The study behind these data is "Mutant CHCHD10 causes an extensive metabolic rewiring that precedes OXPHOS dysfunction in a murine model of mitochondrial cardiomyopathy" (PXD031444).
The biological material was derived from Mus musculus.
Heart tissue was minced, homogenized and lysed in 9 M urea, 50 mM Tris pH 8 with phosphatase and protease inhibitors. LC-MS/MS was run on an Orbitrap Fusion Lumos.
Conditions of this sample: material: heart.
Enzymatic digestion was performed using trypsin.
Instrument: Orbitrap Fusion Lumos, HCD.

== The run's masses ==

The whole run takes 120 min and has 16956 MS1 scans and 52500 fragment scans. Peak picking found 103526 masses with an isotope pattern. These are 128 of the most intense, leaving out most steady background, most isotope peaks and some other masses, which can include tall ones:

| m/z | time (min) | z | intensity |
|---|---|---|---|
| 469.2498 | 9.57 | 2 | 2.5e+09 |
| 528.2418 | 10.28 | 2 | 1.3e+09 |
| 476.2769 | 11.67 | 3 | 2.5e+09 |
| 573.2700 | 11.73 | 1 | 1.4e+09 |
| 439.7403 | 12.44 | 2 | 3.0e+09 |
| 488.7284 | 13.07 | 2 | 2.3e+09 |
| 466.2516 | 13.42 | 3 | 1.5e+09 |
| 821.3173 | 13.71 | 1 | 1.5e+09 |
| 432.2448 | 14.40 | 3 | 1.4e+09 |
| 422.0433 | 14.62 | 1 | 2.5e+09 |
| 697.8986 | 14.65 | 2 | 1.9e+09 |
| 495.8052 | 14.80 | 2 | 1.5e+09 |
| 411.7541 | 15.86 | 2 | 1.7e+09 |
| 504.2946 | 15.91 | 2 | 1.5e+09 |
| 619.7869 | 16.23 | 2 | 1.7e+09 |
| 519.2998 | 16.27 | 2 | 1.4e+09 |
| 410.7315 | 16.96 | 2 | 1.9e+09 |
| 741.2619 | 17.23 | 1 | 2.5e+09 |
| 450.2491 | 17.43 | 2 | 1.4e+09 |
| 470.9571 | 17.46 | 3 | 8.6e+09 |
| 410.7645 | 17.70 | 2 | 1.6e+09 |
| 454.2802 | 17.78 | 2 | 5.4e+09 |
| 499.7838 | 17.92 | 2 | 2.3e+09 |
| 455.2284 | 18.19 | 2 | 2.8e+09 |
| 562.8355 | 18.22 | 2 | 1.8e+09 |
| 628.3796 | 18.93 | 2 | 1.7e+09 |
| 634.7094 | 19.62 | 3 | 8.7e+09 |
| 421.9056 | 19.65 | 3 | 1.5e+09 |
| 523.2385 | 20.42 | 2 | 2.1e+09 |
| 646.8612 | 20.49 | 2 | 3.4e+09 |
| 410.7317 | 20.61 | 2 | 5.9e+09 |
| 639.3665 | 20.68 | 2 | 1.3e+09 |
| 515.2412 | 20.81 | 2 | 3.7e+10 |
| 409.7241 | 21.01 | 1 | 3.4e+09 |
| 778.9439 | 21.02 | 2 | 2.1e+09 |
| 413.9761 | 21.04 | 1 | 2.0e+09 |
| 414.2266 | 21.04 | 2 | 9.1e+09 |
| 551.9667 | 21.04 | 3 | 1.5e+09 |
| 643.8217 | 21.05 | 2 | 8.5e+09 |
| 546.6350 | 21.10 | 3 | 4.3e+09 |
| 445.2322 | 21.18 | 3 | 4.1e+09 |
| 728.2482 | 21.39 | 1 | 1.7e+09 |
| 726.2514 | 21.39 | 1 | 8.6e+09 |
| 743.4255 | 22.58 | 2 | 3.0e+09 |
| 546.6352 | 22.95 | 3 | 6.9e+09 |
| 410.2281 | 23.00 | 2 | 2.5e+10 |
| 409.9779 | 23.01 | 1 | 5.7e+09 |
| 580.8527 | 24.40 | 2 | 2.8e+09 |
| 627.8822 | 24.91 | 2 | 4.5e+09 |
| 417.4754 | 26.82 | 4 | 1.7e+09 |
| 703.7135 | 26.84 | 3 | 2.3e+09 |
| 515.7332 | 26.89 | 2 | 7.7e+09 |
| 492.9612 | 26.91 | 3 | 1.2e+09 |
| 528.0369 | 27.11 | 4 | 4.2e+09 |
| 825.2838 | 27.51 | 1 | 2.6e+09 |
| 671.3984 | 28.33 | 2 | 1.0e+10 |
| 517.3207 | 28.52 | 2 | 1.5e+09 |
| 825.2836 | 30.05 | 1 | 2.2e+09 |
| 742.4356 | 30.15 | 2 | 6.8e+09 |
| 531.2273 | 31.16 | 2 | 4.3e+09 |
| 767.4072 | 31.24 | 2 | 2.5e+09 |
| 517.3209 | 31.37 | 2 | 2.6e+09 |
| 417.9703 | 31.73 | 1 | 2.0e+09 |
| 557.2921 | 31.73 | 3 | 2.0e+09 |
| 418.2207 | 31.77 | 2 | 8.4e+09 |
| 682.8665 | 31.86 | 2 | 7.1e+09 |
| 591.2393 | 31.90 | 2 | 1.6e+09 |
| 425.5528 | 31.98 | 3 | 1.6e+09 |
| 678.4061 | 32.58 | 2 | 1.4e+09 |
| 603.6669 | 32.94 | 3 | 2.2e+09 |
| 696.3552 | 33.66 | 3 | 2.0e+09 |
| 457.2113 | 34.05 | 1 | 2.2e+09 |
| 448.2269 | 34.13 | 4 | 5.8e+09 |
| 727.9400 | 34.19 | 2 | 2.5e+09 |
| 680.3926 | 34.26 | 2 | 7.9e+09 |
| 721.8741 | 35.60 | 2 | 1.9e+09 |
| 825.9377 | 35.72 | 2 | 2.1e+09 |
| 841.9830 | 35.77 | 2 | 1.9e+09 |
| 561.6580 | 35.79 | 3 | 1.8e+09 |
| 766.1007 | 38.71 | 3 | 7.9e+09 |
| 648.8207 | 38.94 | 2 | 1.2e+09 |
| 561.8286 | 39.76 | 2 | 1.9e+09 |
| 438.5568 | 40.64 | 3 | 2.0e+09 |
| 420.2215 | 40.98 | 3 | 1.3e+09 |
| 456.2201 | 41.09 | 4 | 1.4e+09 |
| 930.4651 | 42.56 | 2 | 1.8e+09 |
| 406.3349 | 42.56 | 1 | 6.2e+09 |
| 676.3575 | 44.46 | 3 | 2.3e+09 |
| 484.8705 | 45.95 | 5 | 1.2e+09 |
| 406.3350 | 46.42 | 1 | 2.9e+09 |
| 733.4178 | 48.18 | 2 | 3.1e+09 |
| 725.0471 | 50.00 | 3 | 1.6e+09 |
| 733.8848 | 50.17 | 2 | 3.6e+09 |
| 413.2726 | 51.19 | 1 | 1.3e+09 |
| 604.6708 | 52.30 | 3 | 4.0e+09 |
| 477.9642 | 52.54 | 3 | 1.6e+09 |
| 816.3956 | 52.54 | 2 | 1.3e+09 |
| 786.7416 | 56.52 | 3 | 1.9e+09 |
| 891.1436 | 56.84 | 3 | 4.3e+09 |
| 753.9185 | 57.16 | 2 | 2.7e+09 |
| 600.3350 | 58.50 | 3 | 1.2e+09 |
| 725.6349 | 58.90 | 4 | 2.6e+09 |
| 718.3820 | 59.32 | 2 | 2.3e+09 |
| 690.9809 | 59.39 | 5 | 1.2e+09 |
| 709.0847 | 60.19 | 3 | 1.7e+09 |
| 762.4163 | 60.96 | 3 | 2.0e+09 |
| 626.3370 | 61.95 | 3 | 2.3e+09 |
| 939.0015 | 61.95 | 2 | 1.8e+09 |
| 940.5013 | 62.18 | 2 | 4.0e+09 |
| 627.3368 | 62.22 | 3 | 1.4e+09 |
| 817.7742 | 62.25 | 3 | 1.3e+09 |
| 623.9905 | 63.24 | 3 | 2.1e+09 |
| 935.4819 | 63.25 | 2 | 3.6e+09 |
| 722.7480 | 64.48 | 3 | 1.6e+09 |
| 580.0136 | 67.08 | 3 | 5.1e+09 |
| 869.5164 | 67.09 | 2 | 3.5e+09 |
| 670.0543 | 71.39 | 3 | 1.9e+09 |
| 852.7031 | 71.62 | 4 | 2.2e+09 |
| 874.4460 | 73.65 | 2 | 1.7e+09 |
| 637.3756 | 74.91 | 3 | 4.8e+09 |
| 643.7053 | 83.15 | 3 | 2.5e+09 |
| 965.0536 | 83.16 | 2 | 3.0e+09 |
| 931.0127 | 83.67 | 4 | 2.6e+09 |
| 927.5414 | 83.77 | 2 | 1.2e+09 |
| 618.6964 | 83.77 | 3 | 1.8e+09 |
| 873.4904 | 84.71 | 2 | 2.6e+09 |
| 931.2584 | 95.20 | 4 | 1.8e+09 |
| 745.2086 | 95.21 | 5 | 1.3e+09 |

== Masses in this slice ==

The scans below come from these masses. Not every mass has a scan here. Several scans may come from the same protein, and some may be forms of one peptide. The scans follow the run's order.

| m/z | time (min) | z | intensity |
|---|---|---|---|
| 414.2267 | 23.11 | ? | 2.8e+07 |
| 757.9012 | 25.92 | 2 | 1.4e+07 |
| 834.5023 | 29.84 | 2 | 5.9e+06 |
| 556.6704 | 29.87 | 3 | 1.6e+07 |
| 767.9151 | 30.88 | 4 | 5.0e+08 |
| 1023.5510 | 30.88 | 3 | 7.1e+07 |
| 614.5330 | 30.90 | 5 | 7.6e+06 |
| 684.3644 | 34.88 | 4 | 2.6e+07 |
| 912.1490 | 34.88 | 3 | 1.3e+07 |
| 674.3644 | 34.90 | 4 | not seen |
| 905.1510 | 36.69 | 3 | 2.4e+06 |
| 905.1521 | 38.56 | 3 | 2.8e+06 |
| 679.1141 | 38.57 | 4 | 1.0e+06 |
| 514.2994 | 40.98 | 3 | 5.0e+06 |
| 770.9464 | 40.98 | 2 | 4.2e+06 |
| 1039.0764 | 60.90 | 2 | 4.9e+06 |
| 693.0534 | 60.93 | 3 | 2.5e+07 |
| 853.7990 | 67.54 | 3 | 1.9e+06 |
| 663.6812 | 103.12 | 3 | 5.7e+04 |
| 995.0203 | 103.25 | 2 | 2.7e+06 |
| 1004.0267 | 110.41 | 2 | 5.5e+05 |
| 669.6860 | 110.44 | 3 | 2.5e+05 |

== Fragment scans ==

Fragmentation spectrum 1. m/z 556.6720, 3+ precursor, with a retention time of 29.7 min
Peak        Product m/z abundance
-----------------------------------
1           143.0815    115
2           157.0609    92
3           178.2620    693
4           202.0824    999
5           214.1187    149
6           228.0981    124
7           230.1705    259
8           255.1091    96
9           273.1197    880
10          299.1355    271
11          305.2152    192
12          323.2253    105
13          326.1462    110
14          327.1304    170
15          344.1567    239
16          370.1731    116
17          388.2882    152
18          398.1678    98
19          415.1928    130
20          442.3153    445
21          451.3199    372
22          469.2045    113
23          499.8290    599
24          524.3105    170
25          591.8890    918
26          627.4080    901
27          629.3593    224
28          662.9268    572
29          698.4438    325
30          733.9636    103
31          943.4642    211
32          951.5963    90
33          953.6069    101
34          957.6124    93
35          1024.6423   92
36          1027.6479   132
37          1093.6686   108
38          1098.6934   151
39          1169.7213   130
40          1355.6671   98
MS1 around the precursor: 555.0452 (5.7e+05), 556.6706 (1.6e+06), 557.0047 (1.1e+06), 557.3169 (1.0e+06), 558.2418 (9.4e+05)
Peak assignments: y1 +K[TMTpro] (451.3199), y2^2+ +K[TMTpro] (442.3153), y3^2+ +D (499.8290), y5^2+ +AL (591.8890), y6^2+ +A (627.4080), y7^2+ +A (662.9268), y8^2+ +A (698.4438), y9^2+ +A (733.9636), b2 +SN (202.0824), b3 +A (273.1197), b4 +A (344.1567), b5 +A (415.1928), b3-H2O (255.1091), b4-H2O (326.1462), b4-NH3 (327.1304), b5-NH3 (398.1678), b6-NH3 (469.2045), int(AA) (143.0815), int(AAA) (214.1187), cleaved tag (305.2152)
Likeliest peptide: SNAAAAALDK[TMTpro]K[TMTpro] - 0.99
From: Myosin-6 (Myh6, Q02566) (or a close relative)

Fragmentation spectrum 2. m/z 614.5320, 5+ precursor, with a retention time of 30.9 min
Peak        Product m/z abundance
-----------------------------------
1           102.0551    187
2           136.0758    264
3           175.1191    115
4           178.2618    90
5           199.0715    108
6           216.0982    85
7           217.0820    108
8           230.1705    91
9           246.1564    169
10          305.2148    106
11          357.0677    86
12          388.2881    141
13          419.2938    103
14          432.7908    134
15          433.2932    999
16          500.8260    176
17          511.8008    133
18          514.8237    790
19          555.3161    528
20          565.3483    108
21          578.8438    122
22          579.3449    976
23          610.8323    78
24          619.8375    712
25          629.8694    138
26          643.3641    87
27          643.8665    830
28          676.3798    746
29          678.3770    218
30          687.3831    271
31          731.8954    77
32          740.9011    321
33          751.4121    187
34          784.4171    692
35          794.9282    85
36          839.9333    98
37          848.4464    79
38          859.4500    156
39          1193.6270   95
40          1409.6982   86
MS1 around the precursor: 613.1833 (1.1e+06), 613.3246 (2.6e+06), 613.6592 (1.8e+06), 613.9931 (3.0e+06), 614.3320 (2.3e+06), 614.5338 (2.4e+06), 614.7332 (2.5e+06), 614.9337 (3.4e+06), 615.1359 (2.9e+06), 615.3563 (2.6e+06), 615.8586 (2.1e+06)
Peak assignments: y1 +R (175.1191), y2 +A (246.1564), y6^2+ (511.8008), y7^2+ +S (555.3161), y8^2+ +E (619.8375), y9^2+ +L (676.3798), y10^2+ +E (740.9011), y11^2+ +S (784.4171), y12^2+ +Q (848.4464), b2^2+ +[TMTpro]-QK[TMTpro] (433.2932), b3^2+ +Y (514.8237), b4^2+ +E (579.3449), b5^2+ +E (643.8665), b6^2+ +S (687.3831), b7^2+ +Q (751.4121), b8^2+ +S (794.9282), b9^2+ +E (859.4500), y8-H2O^2+ (610.8323), y10-H2O^2+ (731.8954), y12-NH3^2+ (839.9333), b6-H2O^2+ (678.3770), int(ES-H2O) (199.0715), int(SQ) (216.0982), int(ES) (217.0820), E immonium (102.0551), Y immonium (136.0758), cleaved tag (305.2148)
Likeliest peptide: [TMTpro]-QK[TMTpro]YEESQSELESSQK[TMTpro]EAR - 0.99
From: Myosin-6 (Myh6, Q02566) (or a close relative)

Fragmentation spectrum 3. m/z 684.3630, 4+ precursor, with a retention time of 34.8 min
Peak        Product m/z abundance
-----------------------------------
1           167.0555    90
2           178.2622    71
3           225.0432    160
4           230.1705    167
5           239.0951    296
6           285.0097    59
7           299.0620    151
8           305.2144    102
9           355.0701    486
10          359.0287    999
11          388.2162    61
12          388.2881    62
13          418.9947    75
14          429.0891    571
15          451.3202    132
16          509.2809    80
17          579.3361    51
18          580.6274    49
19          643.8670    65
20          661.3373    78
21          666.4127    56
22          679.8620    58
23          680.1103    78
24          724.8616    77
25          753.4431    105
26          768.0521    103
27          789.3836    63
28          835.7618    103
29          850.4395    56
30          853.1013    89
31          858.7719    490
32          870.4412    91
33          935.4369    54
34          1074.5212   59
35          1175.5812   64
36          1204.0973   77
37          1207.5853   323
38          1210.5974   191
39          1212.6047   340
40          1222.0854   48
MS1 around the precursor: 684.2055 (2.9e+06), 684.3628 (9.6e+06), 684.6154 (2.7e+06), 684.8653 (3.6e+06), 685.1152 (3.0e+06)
Peak assignments: y1 +K[TMTpro] (451.3202), y3 +SQ (666.4127), y4 +S (753.4431), y6^2+ +LE[Cation:Na] (509.2809), y10^2+ (724.8616), y11^2+ +E (789.3836), y13^2+ +YE (935.4369), b5^2+ (643.8670), b9-H2O^2+ (850.4395), prec-H2O^4+ (679.8620), prec-NH3^4+ (680.1103), cleaved tag (305.2144)
Likeliest peptide: [TMTpro]-QK[TMTpro]YEESQSELESSQK[TMTpro] with a sodium ion in place of a proton (+21.982 Da) (unlocalised) - 0.75
From: Myosin-6 (Myh6, Q02566) (or a close relative), if the peptide is right

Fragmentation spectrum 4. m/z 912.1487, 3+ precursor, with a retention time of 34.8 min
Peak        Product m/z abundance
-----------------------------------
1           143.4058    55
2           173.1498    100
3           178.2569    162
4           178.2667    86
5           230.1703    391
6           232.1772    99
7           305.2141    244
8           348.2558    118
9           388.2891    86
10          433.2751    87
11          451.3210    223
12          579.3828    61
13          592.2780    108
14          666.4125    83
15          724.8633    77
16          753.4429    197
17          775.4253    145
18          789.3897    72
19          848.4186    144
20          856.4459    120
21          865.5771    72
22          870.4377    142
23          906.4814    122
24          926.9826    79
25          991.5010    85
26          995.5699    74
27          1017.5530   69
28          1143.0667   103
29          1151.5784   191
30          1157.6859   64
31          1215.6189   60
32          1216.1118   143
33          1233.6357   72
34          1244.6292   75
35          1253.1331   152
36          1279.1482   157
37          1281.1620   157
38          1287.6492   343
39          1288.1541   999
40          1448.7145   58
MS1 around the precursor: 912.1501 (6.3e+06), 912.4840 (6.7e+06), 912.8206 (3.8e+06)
Peak assignments: y1 +K[TMTpro] (451.3210), y2 +Q (579.3828), y3 +S (666.4125), y4 +S (753.4429), y6 +LE (995.5699), y8 +SE[Cation:Na] (1233.6357), y10 +SQ (1448.7145), y10^2+ (724.8633), y11^2+ +E (789.3897), y14^2+ +K[TMTpro]YE (1151.5784), b1 +[TMTpro]-Q (433.2751), b2 +K[TMTpro] (865.5771), b4 +YE (1157.6859), b9^2+ (870.4377), b10^2+ +L (926.9826), b11^2+ +E (991.5010), y8-H2O (1215.6189), y14-NH3^2+ (1143.0667), prec-NH3^3+ (906.4814), cleaved tag (305.2141)
Likeliest peptide: [TMTpro]-QK[TMTpro]YEESQSELESSQK[TMTpro] with a sodium ion in place of a proton (+21.982 Da); the site is not settled - 0.90
From: Myosin-6 (Myh6, Q02566) (or a close relative)

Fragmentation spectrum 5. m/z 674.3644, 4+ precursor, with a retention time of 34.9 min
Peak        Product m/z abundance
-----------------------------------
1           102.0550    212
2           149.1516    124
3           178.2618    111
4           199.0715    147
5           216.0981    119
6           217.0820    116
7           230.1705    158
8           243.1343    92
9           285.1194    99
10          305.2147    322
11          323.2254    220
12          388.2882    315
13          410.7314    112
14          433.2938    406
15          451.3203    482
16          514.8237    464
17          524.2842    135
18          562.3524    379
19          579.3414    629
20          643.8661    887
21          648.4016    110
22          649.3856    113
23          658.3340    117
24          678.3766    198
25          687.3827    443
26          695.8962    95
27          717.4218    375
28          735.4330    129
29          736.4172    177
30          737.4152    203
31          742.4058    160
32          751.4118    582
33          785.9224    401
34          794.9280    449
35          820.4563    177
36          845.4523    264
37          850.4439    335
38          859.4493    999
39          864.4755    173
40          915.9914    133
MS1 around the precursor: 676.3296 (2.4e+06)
Against scan 2, this peptide measures about 374.20 Da lighter. Shared peaks include scan 2's b2^2+, b3^2+, b4^2+, b5^2+, b6^2+, b7^2+, b8^2+ and b9^2+.
Peak assignments: y1 +K[TMTpro] (451.3203), y3 +S[Dehydrated]Q (648.4016), y4 +S (735.4330), y5 +E (864.4755), b2^2+ +[TMTpro]-QK[TMTpro] (433.2938), b3^2+ +Y (514.8237), b4^2+ +E (579.3414), b5^2+ +E (643.8661), b6^2+ +S (687.3827), b7^2+ +Q (751.4118), b8^2+ +S (794.9280), b9^2+ +E (859.4493), b10^2+ +L (915.9914), y2-NH3 (562.3524), y4-H2O (717.4218), b6-H2O^2+ (678.3766), b7-H2O^2+ (742.4058), b8-H2O^2+ (785.9224), b9-H2O^2+ (850.4439), int(ES-H2O) (199.0715), int(SQ) (216.0981), int(ES) (217.0820), int(EL) (243.1343), int(SS[Dehydrated]Q) (285.1194), E immonium (102.0550), cleaved tag (305.2147)
Likeliest peptide: [TMTpro]-QK[TMTpro]YEESQSELESS[Dehydrated]QK[TMTpro] - 0.55; [TMTpro]-QK[TMTpro]YEESQSELES[Dehydrated]SQK[TMTpro] - 0.30
From: Myosin-6 (Myh6, Q02566) (or a close relative)

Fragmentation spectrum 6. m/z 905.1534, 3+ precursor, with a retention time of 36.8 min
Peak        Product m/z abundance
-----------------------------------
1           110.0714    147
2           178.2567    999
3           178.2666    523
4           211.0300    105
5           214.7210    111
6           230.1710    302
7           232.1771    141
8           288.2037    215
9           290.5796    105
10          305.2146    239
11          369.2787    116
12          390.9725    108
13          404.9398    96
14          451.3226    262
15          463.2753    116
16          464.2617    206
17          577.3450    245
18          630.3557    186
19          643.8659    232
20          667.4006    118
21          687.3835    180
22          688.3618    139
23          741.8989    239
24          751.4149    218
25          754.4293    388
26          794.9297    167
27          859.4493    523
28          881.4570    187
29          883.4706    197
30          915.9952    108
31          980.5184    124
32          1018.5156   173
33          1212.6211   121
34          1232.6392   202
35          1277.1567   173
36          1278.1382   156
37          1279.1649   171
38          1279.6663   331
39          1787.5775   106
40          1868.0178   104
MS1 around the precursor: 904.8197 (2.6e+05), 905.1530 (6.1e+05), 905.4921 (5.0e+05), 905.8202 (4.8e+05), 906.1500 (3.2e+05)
Compared with scan 2, the neutral mass is about 355.19 Da lighter. Recurring here: scan 2's b5^2+, b6^2+, b7^2+, b8^2+ and b9^2+.
Peak assignments: y1 +K[TMTpro] (451.3226), y3 +SQ[Deamidated] (667.4006), y4 +S (754.4293), y5 +E (883.4706), y8 +SEL (1212.6211), b5^2+ (643.8659), b6^2+ +S (687.3835), b7^2+ +Q (751.4149), b8^2+ +S (794.9297), b9^2+ +E (859.4493), b10^2+ +L (915.9952), b11^2+ +E (980.5184), cleaved tag (305.2146)
Likeliest peptide: [TMTpro]-QK[TMTpro]YEESQSELESSQ[Deamidated]K[TMTpro] - 0.95
From: Myosin-6 (Myh6, Q02566) (or a close relative)

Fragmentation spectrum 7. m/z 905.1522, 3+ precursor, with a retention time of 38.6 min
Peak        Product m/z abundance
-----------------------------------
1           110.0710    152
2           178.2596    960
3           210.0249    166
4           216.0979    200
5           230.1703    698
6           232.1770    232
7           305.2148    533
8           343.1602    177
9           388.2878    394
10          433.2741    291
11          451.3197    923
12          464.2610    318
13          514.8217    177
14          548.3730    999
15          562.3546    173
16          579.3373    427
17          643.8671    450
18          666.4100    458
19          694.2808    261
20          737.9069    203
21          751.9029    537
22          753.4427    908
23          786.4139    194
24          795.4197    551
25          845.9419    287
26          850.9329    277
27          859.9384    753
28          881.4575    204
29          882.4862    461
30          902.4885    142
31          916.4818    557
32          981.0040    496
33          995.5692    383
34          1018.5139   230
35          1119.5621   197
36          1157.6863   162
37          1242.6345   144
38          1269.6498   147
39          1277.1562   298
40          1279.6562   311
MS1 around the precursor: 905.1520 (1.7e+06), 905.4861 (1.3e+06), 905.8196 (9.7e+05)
Relative to scan 4, this peptide measures about 20.99 Da lighter. Recurring here: scan 4's b1, b4, y1, y3, y4 and y6. Moved by the same mass, divided by the ion's charge: that scan's b9^2+ to 859.9384, b10^2+ to 916.4818, b11^2+ to 981.0040.
Peak assignments: y1 +K[TMTpro] (451.3197), y3 +SQ (666.4100), y4 +S (753.4427), y5 +E (882.4862), y6 +L (995.5692), b1 +[TMTpro]-Q (433.2741), b3^2+ +K[TMTpro]Y (514.8217), b4 +E (1157.6863), b5^2+ +E (643.8671), b7^2+ +SQ[Deamidated] (751.9029), b8^2+ +S (795.4197), b9^2+ +E (859.9384), b10^2+ +L (916.4818), b11^2+ +E (981.0040), y2-NH3 (562.3546), b8-H2O^2+ (786.4139), b9-H2O^2+ (850.9329), int(SQ) (216.0979), cleaved tag (305.2148)
Likeliest peptide: [TMTpro]-QK[TMTpro]YEESQ[Deamidated]SELESSQK[TMTpro] - 0.98
From: Myosin-6 (Myh6, Q02566) (or a close relative)

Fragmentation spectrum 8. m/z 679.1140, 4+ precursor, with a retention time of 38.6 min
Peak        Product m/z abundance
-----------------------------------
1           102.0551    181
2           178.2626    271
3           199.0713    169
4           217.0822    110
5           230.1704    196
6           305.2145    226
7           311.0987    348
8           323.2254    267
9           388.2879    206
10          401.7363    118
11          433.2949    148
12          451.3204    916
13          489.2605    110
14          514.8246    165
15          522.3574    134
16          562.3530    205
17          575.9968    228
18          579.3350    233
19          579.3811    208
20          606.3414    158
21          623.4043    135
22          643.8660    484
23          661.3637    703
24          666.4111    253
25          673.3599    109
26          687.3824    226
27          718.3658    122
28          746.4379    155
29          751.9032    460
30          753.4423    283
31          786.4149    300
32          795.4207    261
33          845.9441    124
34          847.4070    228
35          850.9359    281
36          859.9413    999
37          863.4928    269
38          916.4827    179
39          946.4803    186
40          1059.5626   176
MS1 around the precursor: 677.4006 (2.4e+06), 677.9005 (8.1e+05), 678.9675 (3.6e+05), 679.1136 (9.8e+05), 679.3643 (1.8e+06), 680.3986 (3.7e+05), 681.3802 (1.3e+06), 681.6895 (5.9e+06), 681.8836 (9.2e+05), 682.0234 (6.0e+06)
Same neutral mass as scan 7, at another charge and at about the same time. Shared peaks include scan 7's b5^2+, b7^2+, b8^2+, b9^2+, b10^2+, y1, y3 and y4.
Peak assignments: y1 +K[TMTpro] (451.3204), y2 +Q (579.3811), y3 +S (666.4111), y4 +S (753.4423), b2^2+ +[TMTpro]-QK[TMTpro] (433.2949), b3^2+ +Y (514.8246), b5^2+ +EE (643.8660), b6^2+ +S (687.3824), b7^2+ +Q[Deamidated] (751.9032), b8^2+ +S (795.4207), b9^2+ +E (859.9413), b10^2+ +L (916.4827), y2-NH3 (562.3530), b8-H2O^2+ (786.4149), b9-H2O^2+ (850.9359), int(ES-H2O) (199.0713), int(ES) (217.0822), E immonium (102.0551), cleaved tag (305.2145)
Likeliest peptide: [TMTpro]-QK[TMTpro]YEESQ[Deamidated]SELESSQK[TMTpro] - 0.98
From: Myosin-6 (Myh6, Q02566) (or a close relative)

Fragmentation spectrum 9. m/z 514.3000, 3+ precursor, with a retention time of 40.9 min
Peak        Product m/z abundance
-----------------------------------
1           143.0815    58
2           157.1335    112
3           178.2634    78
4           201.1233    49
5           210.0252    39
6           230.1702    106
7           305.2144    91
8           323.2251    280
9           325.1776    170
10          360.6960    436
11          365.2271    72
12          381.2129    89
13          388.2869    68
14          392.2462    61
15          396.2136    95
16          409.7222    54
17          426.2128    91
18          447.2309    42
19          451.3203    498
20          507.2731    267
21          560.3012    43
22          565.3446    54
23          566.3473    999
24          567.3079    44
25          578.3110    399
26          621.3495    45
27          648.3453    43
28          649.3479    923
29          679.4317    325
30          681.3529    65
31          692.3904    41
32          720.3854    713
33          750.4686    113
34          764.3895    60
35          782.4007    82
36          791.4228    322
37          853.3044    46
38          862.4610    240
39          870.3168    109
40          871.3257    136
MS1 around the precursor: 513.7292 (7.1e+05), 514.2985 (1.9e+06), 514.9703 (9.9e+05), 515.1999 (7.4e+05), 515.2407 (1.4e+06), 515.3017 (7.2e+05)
Peak assignments: y1 +K[TMTpro] (451.3203), y2 +D (566.3473), y3 +L (679.4317), y4 +A (750.4686), b1 +[TMTpro]-S (392.2462), b2 +N[Deamidated] (507.2731), b3 +A (578.3110), b4 +A (649.3479), b5 +A (720.3854), b6 +A (791.4228), b7 +A (862.4610), b3-H2O (560.3012), a4 (621.3495), a5 (692.3904), int(AA) (143.0815), cleaved tag (305.2144)
Likeliest peptide: [TMTpro]-SN[Deamidated]AAAAALDK[TMTpro] - 0.99
From: Myosin-6 (Myh6, Q02566) (or a close relative)

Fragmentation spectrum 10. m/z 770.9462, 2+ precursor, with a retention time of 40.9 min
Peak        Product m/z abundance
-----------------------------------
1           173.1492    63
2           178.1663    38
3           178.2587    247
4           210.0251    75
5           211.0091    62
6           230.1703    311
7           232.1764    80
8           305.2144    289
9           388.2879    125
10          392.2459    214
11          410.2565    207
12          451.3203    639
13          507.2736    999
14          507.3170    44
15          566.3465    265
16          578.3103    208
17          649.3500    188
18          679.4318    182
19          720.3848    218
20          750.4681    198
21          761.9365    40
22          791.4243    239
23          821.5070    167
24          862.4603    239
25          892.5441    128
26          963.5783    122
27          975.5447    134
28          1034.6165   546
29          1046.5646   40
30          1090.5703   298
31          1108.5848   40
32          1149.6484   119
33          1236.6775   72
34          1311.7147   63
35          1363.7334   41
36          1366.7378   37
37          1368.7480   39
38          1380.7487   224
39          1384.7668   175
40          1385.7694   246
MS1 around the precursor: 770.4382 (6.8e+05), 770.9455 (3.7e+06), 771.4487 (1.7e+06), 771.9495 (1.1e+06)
Same neutral mass as scan 9, in a different charge state and at about the same time. Shared peaks include scan 9's b4, b5, b6, b7, y1, y2, y3 and y4.
Peak assignments: y1 +K[TMTpro] (451.3203), y2 +D (566.3465), y3 +L (679.4318), y4 +A (750.4681), y5 +A (821.5070), y6 +A (892.5441), y7 +A (963.5783), y8 +A (1034.6165), y9 +N[Deamidated] (1149.6484), b1 +[TMTpro]-S (392.2459), b2 +N[Deamidated] (507.2736), b3 +A (578.3103), b4 +A (649.3500), b5 +A (720.3848), b6 +A (791.4243), b7 +A (862.4603), b8 +L (975.5447), b9 +D (1090.5703), prec-H2O^2+ (761.9365), cleaved tag (305.2144)
Likeliest peptide: [TMTpro]-SN[Deamidated]AAAAALDK[TMTpro] - 0.99
From: Myosin-6 (Myh6, Q02566) (or a close relative)

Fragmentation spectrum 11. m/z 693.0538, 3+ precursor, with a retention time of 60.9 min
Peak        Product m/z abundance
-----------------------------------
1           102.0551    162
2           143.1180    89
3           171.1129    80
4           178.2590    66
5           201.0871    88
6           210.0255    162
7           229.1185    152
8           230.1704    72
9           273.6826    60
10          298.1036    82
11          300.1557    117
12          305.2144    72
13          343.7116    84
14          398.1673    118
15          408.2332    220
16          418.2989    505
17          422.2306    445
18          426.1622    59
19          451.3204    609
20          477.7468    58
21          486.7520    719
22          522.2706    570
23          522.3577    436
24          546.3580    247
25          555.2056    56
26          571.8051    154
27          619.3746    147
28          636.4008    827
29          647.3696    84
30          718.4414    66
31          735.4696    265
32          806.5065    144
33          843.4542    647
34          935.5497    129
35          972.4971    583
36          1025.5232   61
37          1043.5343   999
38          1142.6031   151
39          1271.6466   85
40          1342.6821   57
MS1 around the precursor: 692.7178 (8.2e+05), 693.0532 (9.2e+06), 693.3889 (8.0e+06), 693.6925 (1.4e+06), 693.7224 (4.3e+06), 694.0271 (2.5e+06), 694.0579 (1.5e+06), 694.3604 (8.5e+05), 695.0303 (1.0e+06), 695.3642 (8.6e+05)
Peak assignments: y1 +K[TMTpro] (451.3204), y2 +A (522.3577), y3 +N (636.4008), y4 +V (735.4696), y5 +A (806.5065), y6 +E (935.5497), b1 +[TMTpro]-L (418.2989), b2 +Q (546.3580), b5 +D[Dehydrated]AE (843.4542), b6 +E (972.4971), b7 +A (1043.5343), b8 +V (1142.6031), b9 +E (1271.6466), b10 +A (1342.6821), y3-NH3 (619.3746), y4-NH3 (718.4414), b7-H2O (1025.5232), int(AV-CO) (143.1180), int(AV) (171.1129), int(AE) (201.0871), int(VE) (229.1185), int(D[Dehydrated]AE) (298.1036), int(EAV) (300.1557), int(QD[Dehydrated]AE) (426.1622), E immonium (102.0551), cleaved tag (305.2144)
Likeliest peptide: [TMTpro]-LQD[Dehydrated]AEEAVEAVNAK[TMTpro] - 0.60; [TMTpro]-LQDAE[Dehydrated]EAVEAVNAK[TMTpro] - 0.30
From: Myosin-6 (Myh6, Q02566) (or a close relative)

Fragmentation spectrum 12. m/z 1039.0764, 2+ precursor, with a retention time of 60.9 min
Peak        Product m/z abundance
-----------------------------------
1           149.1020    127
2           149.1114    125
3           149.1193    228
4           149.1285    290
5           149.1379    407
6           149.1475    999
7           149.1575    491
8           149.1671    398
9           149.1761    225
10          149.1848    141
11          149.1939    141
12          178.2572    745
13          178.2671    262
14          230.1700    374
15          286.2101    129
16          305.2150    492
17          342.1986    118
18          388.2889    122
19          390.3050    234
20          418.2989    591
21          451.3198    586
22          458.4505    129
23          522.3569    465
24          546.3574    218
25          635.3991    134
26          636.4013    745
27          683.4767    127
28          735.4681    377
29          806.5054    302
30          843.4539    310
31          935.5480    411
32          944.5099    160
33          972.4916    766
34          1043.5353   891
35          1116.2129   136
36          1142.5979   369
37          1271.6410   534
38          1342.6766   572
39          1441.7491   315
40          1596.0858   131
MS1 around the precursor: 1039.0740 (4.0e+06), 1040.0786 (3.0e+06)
Peak assignments: y1 +K[TMTpro] (451.3198), y2 +A (522.3569), y3 +N (636.4013), y4 +V (735.4681), y5 +A (806.5054), y6 +E (935.5480), b1 +[TMTpro]-L (418.2989), b2 +Q (546.3574), b5 +D[Dehydrated]AE (843.4539), b6 +E (972.4916), b7 +A (1043.5353), b8 +V (1142.5979), b9 +E (1271.6410), b10 +A (1342.6766), b11 +V (1441.7491), a1 (390.3050), cleaved tag (305.2150)
Likeliest peptide: [TMTpro]-LQD[Dehydrated]AEEAVEAVNAK[TMTpro] - 0.60; [TMTpro]-LQDAE[Dehydrated]EAVEAVNAK[TMTpro] - 0.30
From: Myosin-6 (Myh6, Q02566) (or a close relative)

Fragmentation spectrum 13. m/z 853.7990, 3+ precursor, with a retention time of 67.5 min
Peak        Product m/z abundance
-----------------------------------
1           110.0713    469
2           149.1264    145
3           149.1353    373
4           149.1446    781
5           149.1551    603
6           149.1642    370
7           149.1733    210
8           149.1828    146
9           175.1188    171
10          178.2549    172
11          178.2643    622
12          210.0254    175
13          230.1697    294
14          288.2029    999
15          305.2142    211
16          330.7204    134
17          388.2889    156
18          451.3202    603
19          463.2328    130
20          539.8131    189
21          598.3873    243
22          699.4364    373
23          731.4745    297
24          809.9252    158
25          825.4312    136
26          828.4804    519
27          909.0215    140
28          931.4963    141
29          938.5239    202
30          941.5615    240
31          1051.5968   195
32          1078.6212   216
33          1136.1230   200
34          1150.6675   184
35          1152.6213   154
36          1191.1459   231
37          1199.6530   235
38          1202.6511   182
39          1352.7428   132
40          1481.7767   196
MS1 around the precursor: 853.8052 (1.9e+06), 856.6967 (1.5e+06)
Peak assignments: y1 +K[TMTpro] (451.3202), y2 +F (598.3873), y3 +T (699.4364), y4 +E (828.4804), y5 +L (941.5615), y6 +H (1078.6212), y6^2+ (539.8131), b3^2+ +LK[TMTpro]N (330.7204), b4 +A (731.4745), b7 +YEE (1152.6213), b9 +SL (1352.7428), b10 +E (1481.7767), b11^2+ +H (809.9252), H immonium (110.0713), cleaved tag (305.2142)
Likeliest peptide: LK[TMTpro]NAYEESLEHLETFK[TMTpro] - 0.90
From: Myosin-6 (Myh6, Q02566) (or a close relative)

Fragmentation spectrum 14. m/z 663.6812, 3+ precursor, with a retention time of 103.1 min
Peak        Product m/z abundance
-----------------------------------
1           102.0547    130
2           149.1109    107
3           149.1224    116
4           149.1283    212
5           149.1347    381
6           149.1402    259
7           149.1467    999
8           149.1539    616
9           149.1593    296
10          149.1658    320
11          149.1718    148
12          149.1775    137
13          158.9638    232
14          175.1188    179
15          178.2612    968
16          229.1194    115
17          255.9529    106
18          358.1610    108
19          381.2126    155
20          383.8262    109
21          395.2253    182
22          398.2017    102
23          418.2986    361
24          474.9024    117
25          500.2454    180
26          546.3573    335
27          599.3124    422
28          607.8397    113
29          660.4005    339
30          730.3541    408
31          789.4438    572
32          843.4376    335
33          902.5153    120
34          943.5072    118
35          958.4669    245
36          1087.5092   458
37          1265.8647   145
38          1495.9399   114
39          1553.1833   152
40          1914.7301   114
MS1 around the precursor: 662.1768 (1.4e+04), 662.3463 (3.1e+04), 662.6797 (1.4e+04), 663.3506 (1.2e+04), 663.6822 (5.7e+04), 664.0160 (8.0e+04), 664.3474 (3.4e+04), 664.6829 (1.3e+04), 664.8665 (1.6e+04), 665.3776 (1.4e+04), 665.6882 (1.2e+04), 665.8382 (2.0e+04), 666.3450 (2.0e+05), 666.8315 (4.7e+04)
Peak assignments: y1 +R (175.1188), y4 +D[Dehydrated]VE (500.2454), y5 +V (599.3124), y6 +M (730.3541), y7 +L (843.4376), y8 +D (958.4669), y9 +E (1087.5092), b1 +[TMTpro]-L (418.2986), b2 +Q (546.3573), b3 +N (660.4005), b4 +E (789.4438), int(IED) (358.1610), E immonium (102.0547)
Likeliest peptide: [TMTpro]-LQNEIEDLMVD[Dehydrated]VER - 0.60; [TMTpro]-LQNEIEDLMVDVE[Dehydrated]R - 0.30
From: Myosin-6 (Myh6, Q02566) (or a close relative)

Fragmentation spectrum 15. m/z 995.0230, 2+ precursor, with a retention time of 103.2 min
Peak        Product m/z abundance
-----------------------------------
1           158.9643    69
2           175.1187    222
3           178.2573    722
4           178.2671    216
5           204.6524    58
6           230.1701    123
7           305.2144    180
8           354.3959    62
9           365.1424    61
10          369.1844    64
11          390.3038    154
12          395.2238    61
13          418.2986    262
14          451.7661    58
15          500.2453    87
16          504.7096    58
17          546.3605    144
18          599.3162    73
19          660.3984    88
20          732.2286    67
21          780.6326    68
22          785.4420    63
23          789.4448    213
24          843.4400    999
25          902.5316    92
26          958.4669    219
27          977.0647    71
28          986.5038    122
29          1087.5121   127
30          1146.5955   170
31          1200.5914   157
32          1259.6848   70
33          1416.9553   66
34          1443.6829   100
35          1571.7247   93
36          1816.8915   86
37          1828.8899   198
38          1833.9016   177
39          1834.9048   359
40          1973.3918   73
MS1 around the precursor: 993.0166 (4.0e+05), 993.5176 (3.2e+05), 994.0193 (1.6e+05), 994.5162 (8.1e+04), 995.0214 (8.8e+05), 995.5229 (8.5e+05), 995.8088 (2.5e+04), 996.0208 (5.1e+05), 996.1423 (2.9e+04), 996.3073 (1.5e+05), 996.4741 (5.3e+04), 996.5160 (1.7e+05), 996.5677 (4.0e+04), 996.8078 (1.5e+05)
Peak assignments: y1 +R (175.1187), y4 +D[Dehydrated]VE (500.2453), y5 +V (599.3162), y7 +LM (843.4400), y8 +D (958.4669), y9 +E (1087.5121), y10 +I (1200.5914), y12 +NE (1443.6829), y13 +Q (1571.7247), b1 +[TMTpro]-L (418.2986), b2 +Q (546.3605), b3 +N (660.3984), b4 +E (789.4448), b5 +I (902.5316), b7 +ED (1146.5955), b8 +L (1259.6848), a1 (390.3038), prec-NH3^2+ (986.5038), cleaved tag (305.2144)
Likeliest peptide: [TMTpro]-LQNEIEDLMVD[Dehydrated]VER - 0.60; [TMTpro]-LQNEIEDLMVDVE[Dehydrated]R - 0.30
From: Myosin-6 (Myh6, Q02566) (or a close relative)

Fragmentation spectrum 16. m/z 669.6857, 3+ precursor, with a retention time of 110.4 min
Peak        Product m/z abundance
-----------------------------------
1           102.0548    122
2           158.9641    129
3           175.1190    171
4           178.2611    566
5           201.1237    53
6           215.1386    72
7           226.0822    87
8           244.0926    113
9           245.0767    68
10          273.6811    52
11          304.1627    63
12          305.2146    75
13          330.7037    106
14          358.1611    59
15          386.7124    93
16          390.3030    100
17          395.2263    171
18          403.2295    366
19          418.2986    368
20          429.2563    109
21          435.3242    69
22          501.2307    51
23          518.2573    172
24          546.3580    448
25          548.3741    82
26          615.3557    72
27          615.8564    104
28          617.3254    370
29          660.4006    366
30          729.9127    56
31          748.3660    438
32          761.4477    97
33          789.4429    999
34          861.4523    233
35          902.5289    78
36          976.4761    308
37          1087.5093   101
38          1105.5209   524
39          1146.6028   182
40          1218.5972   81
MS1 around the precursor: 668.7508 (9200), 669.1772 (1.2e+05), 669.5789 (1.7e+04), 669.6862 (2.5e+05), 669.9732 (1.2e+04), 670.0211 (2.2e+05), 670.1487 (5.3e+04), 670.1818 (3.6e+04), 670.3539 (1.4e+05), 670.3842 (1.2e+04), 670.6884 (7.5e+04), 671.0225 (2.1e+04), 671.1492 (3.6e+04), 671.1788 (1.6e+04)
Peak assignments: y1 +R (175.1190), y2 +E (304.1627), y3 +V (403.2295), y4 +D (518.2573), y5 +V (617.3254), y6 +M (748.3660), y7 +L (861.4523), y8 +D (976.4761), y9 +E (1105.5209), y10 +I (1218.5972), b1 +[TMTpro]-L (418.2986), b2 +Q (546.3580), b3 +N (660.4006), b4 +E (789.4429), b5 +I (902.5289), b7 +ED (1146.6028), y4-NH3 (501.2307), y9-H2O (1087.5093), a1 (390.3030), a4 (761.4477), int(NE-H2O) (226.0822), int(NE) (244.0926), int(ED) (245.0767), int(IED) (358.1611), E immonium (102.0548), cleaved tag (305.2146)
Likeliest peptide: [TMTpro]-LQNEIEDLMVDVER - 0.99
From: Myosin-6 (Myh6, Q02566) (or a close relative)

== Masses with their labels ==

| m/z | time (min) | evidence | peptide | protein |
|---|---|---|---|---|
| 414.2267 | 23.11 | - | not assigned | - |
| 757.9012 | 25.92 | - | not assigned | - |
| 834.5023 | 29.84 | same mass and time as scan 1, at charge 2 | SNAAAAALDK[TMTpro]K[TMTpro] | Myh6 (or a close relative) |
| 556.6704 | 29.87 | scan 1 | SNAAAAALDK[TMTpro]K[TMTpro] | Myh6 (or a close relative) |
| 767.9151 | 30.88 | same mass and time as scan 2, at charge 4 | [TMTpro]-QK[TMTpro]YEESQSELESSQK[TMTpro]EAR | Myh6 (or a close relative) |
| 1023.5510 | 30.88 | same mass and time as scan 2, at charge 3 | [TMTpro]-QK[TMTpro]YEESQSELESSQK[TMTpro]EAR | Myh6 (or a close relative) |
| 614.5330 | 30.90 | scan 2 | [TMTpro]-QK[TMTpro]YEESQSELESSQK[TMTpro]EAR | Myh6 (or a close relative) |
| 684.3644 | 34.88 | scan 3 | [TMTpro]-QK[TMTpro]YEESQSELESSQK[TMTpro] + a sodium ion in place of a proton (+21.982 Da) (site open) (uncertain) | Myh6 (or a close relative), if the peptide is right |
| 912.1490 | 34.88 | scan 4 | [TMTpro]-QK[TMTpro]YEESQSELESSQK[TMTpro] + a sodium ion in place of a proton (+21.982 Da) (site open) | Myh6 (or a close relative) |
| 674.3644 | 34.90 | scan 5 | [TMTpro]-QK[TMTpro]YEESQSELESS[Dehydrated]QK[TMTpro] (site uncertain) | Myh6 (or a close relative) |
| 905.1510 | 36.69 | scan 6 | [TMTpro]-QK[TMTpro]YEESQSELESSQ[Deamidated]K[TMTpro] | Myh6 (or a close relative) |
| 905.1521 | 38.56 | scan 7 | [TMTpro]-QK[TMTpro]YEESQ[Deamidated]SELESSQK[TMTpro] | Myh6 (or a close relative) |
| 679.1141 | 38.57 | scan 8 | [TMTpro]-QK[TMTpro]YEESQ[Deamidated]SELESSQK[TMTpro] | Myh6 (or a close relative) |
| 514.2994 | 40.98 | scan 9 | [TMTpro]-SN[Deamidated]AAAAALDK[TMTpro] | Myh6 (or a close relative) |
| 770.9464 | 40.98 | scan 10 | [TMTpro]-SN[Deamidated]AAAAALDK[TMTpro] | Myh6 (or a close relative) |
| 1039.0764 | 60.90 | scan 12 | [TMTpro]-LQD[Dehydrated]AEEAVEAVNAK[TMTpro] (site uncertain) | Myh6 (or a close relative) |
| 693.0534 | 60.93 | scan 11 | [TMTpro]-LQD[Dehydrated]AEEAVEAVNAK[TMTpro] (site uncertain) | Myh6 (or a close relative) |
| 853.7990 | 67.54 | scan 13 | LK[TMTpro]NAYEESLEHLETFK[TMTpro] | Myh6 (or a close relative) |
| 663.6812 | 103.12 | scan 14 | [TMTpro]-LQNEIEDLMVD[Dehydrated]VER (site uncertain) | Myh6 (or a close relative) |
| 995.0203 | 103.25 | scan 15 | [TMTpro]-LQNEIEDLMVD[Dehydrated]VER (site uncertain) | Myh6 (or a close relative) |
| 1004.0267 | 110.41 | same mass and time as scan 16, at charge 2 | [TMTpro]-LQNEIEDLMVDVER | Myh6 (or a close relative) |
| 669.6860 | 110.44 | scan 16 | [TMTpro]-LQNEIEDLMVDVER | Myh6 (or a close relative) |

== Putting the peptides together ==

- Scans 1, 2, 4, 5, 6, 7, 8, 9, 10, 11, 12, 13, 14, 15 and 16: 7 peptides of Myosin-6 (Myh6, Q02566). These scans cover residues 1399-1412, 1423-1447, 1460-1477 and 1486-1501 of its 1938 residues. Each could also come from a close relative. Scan 3 may belong here too.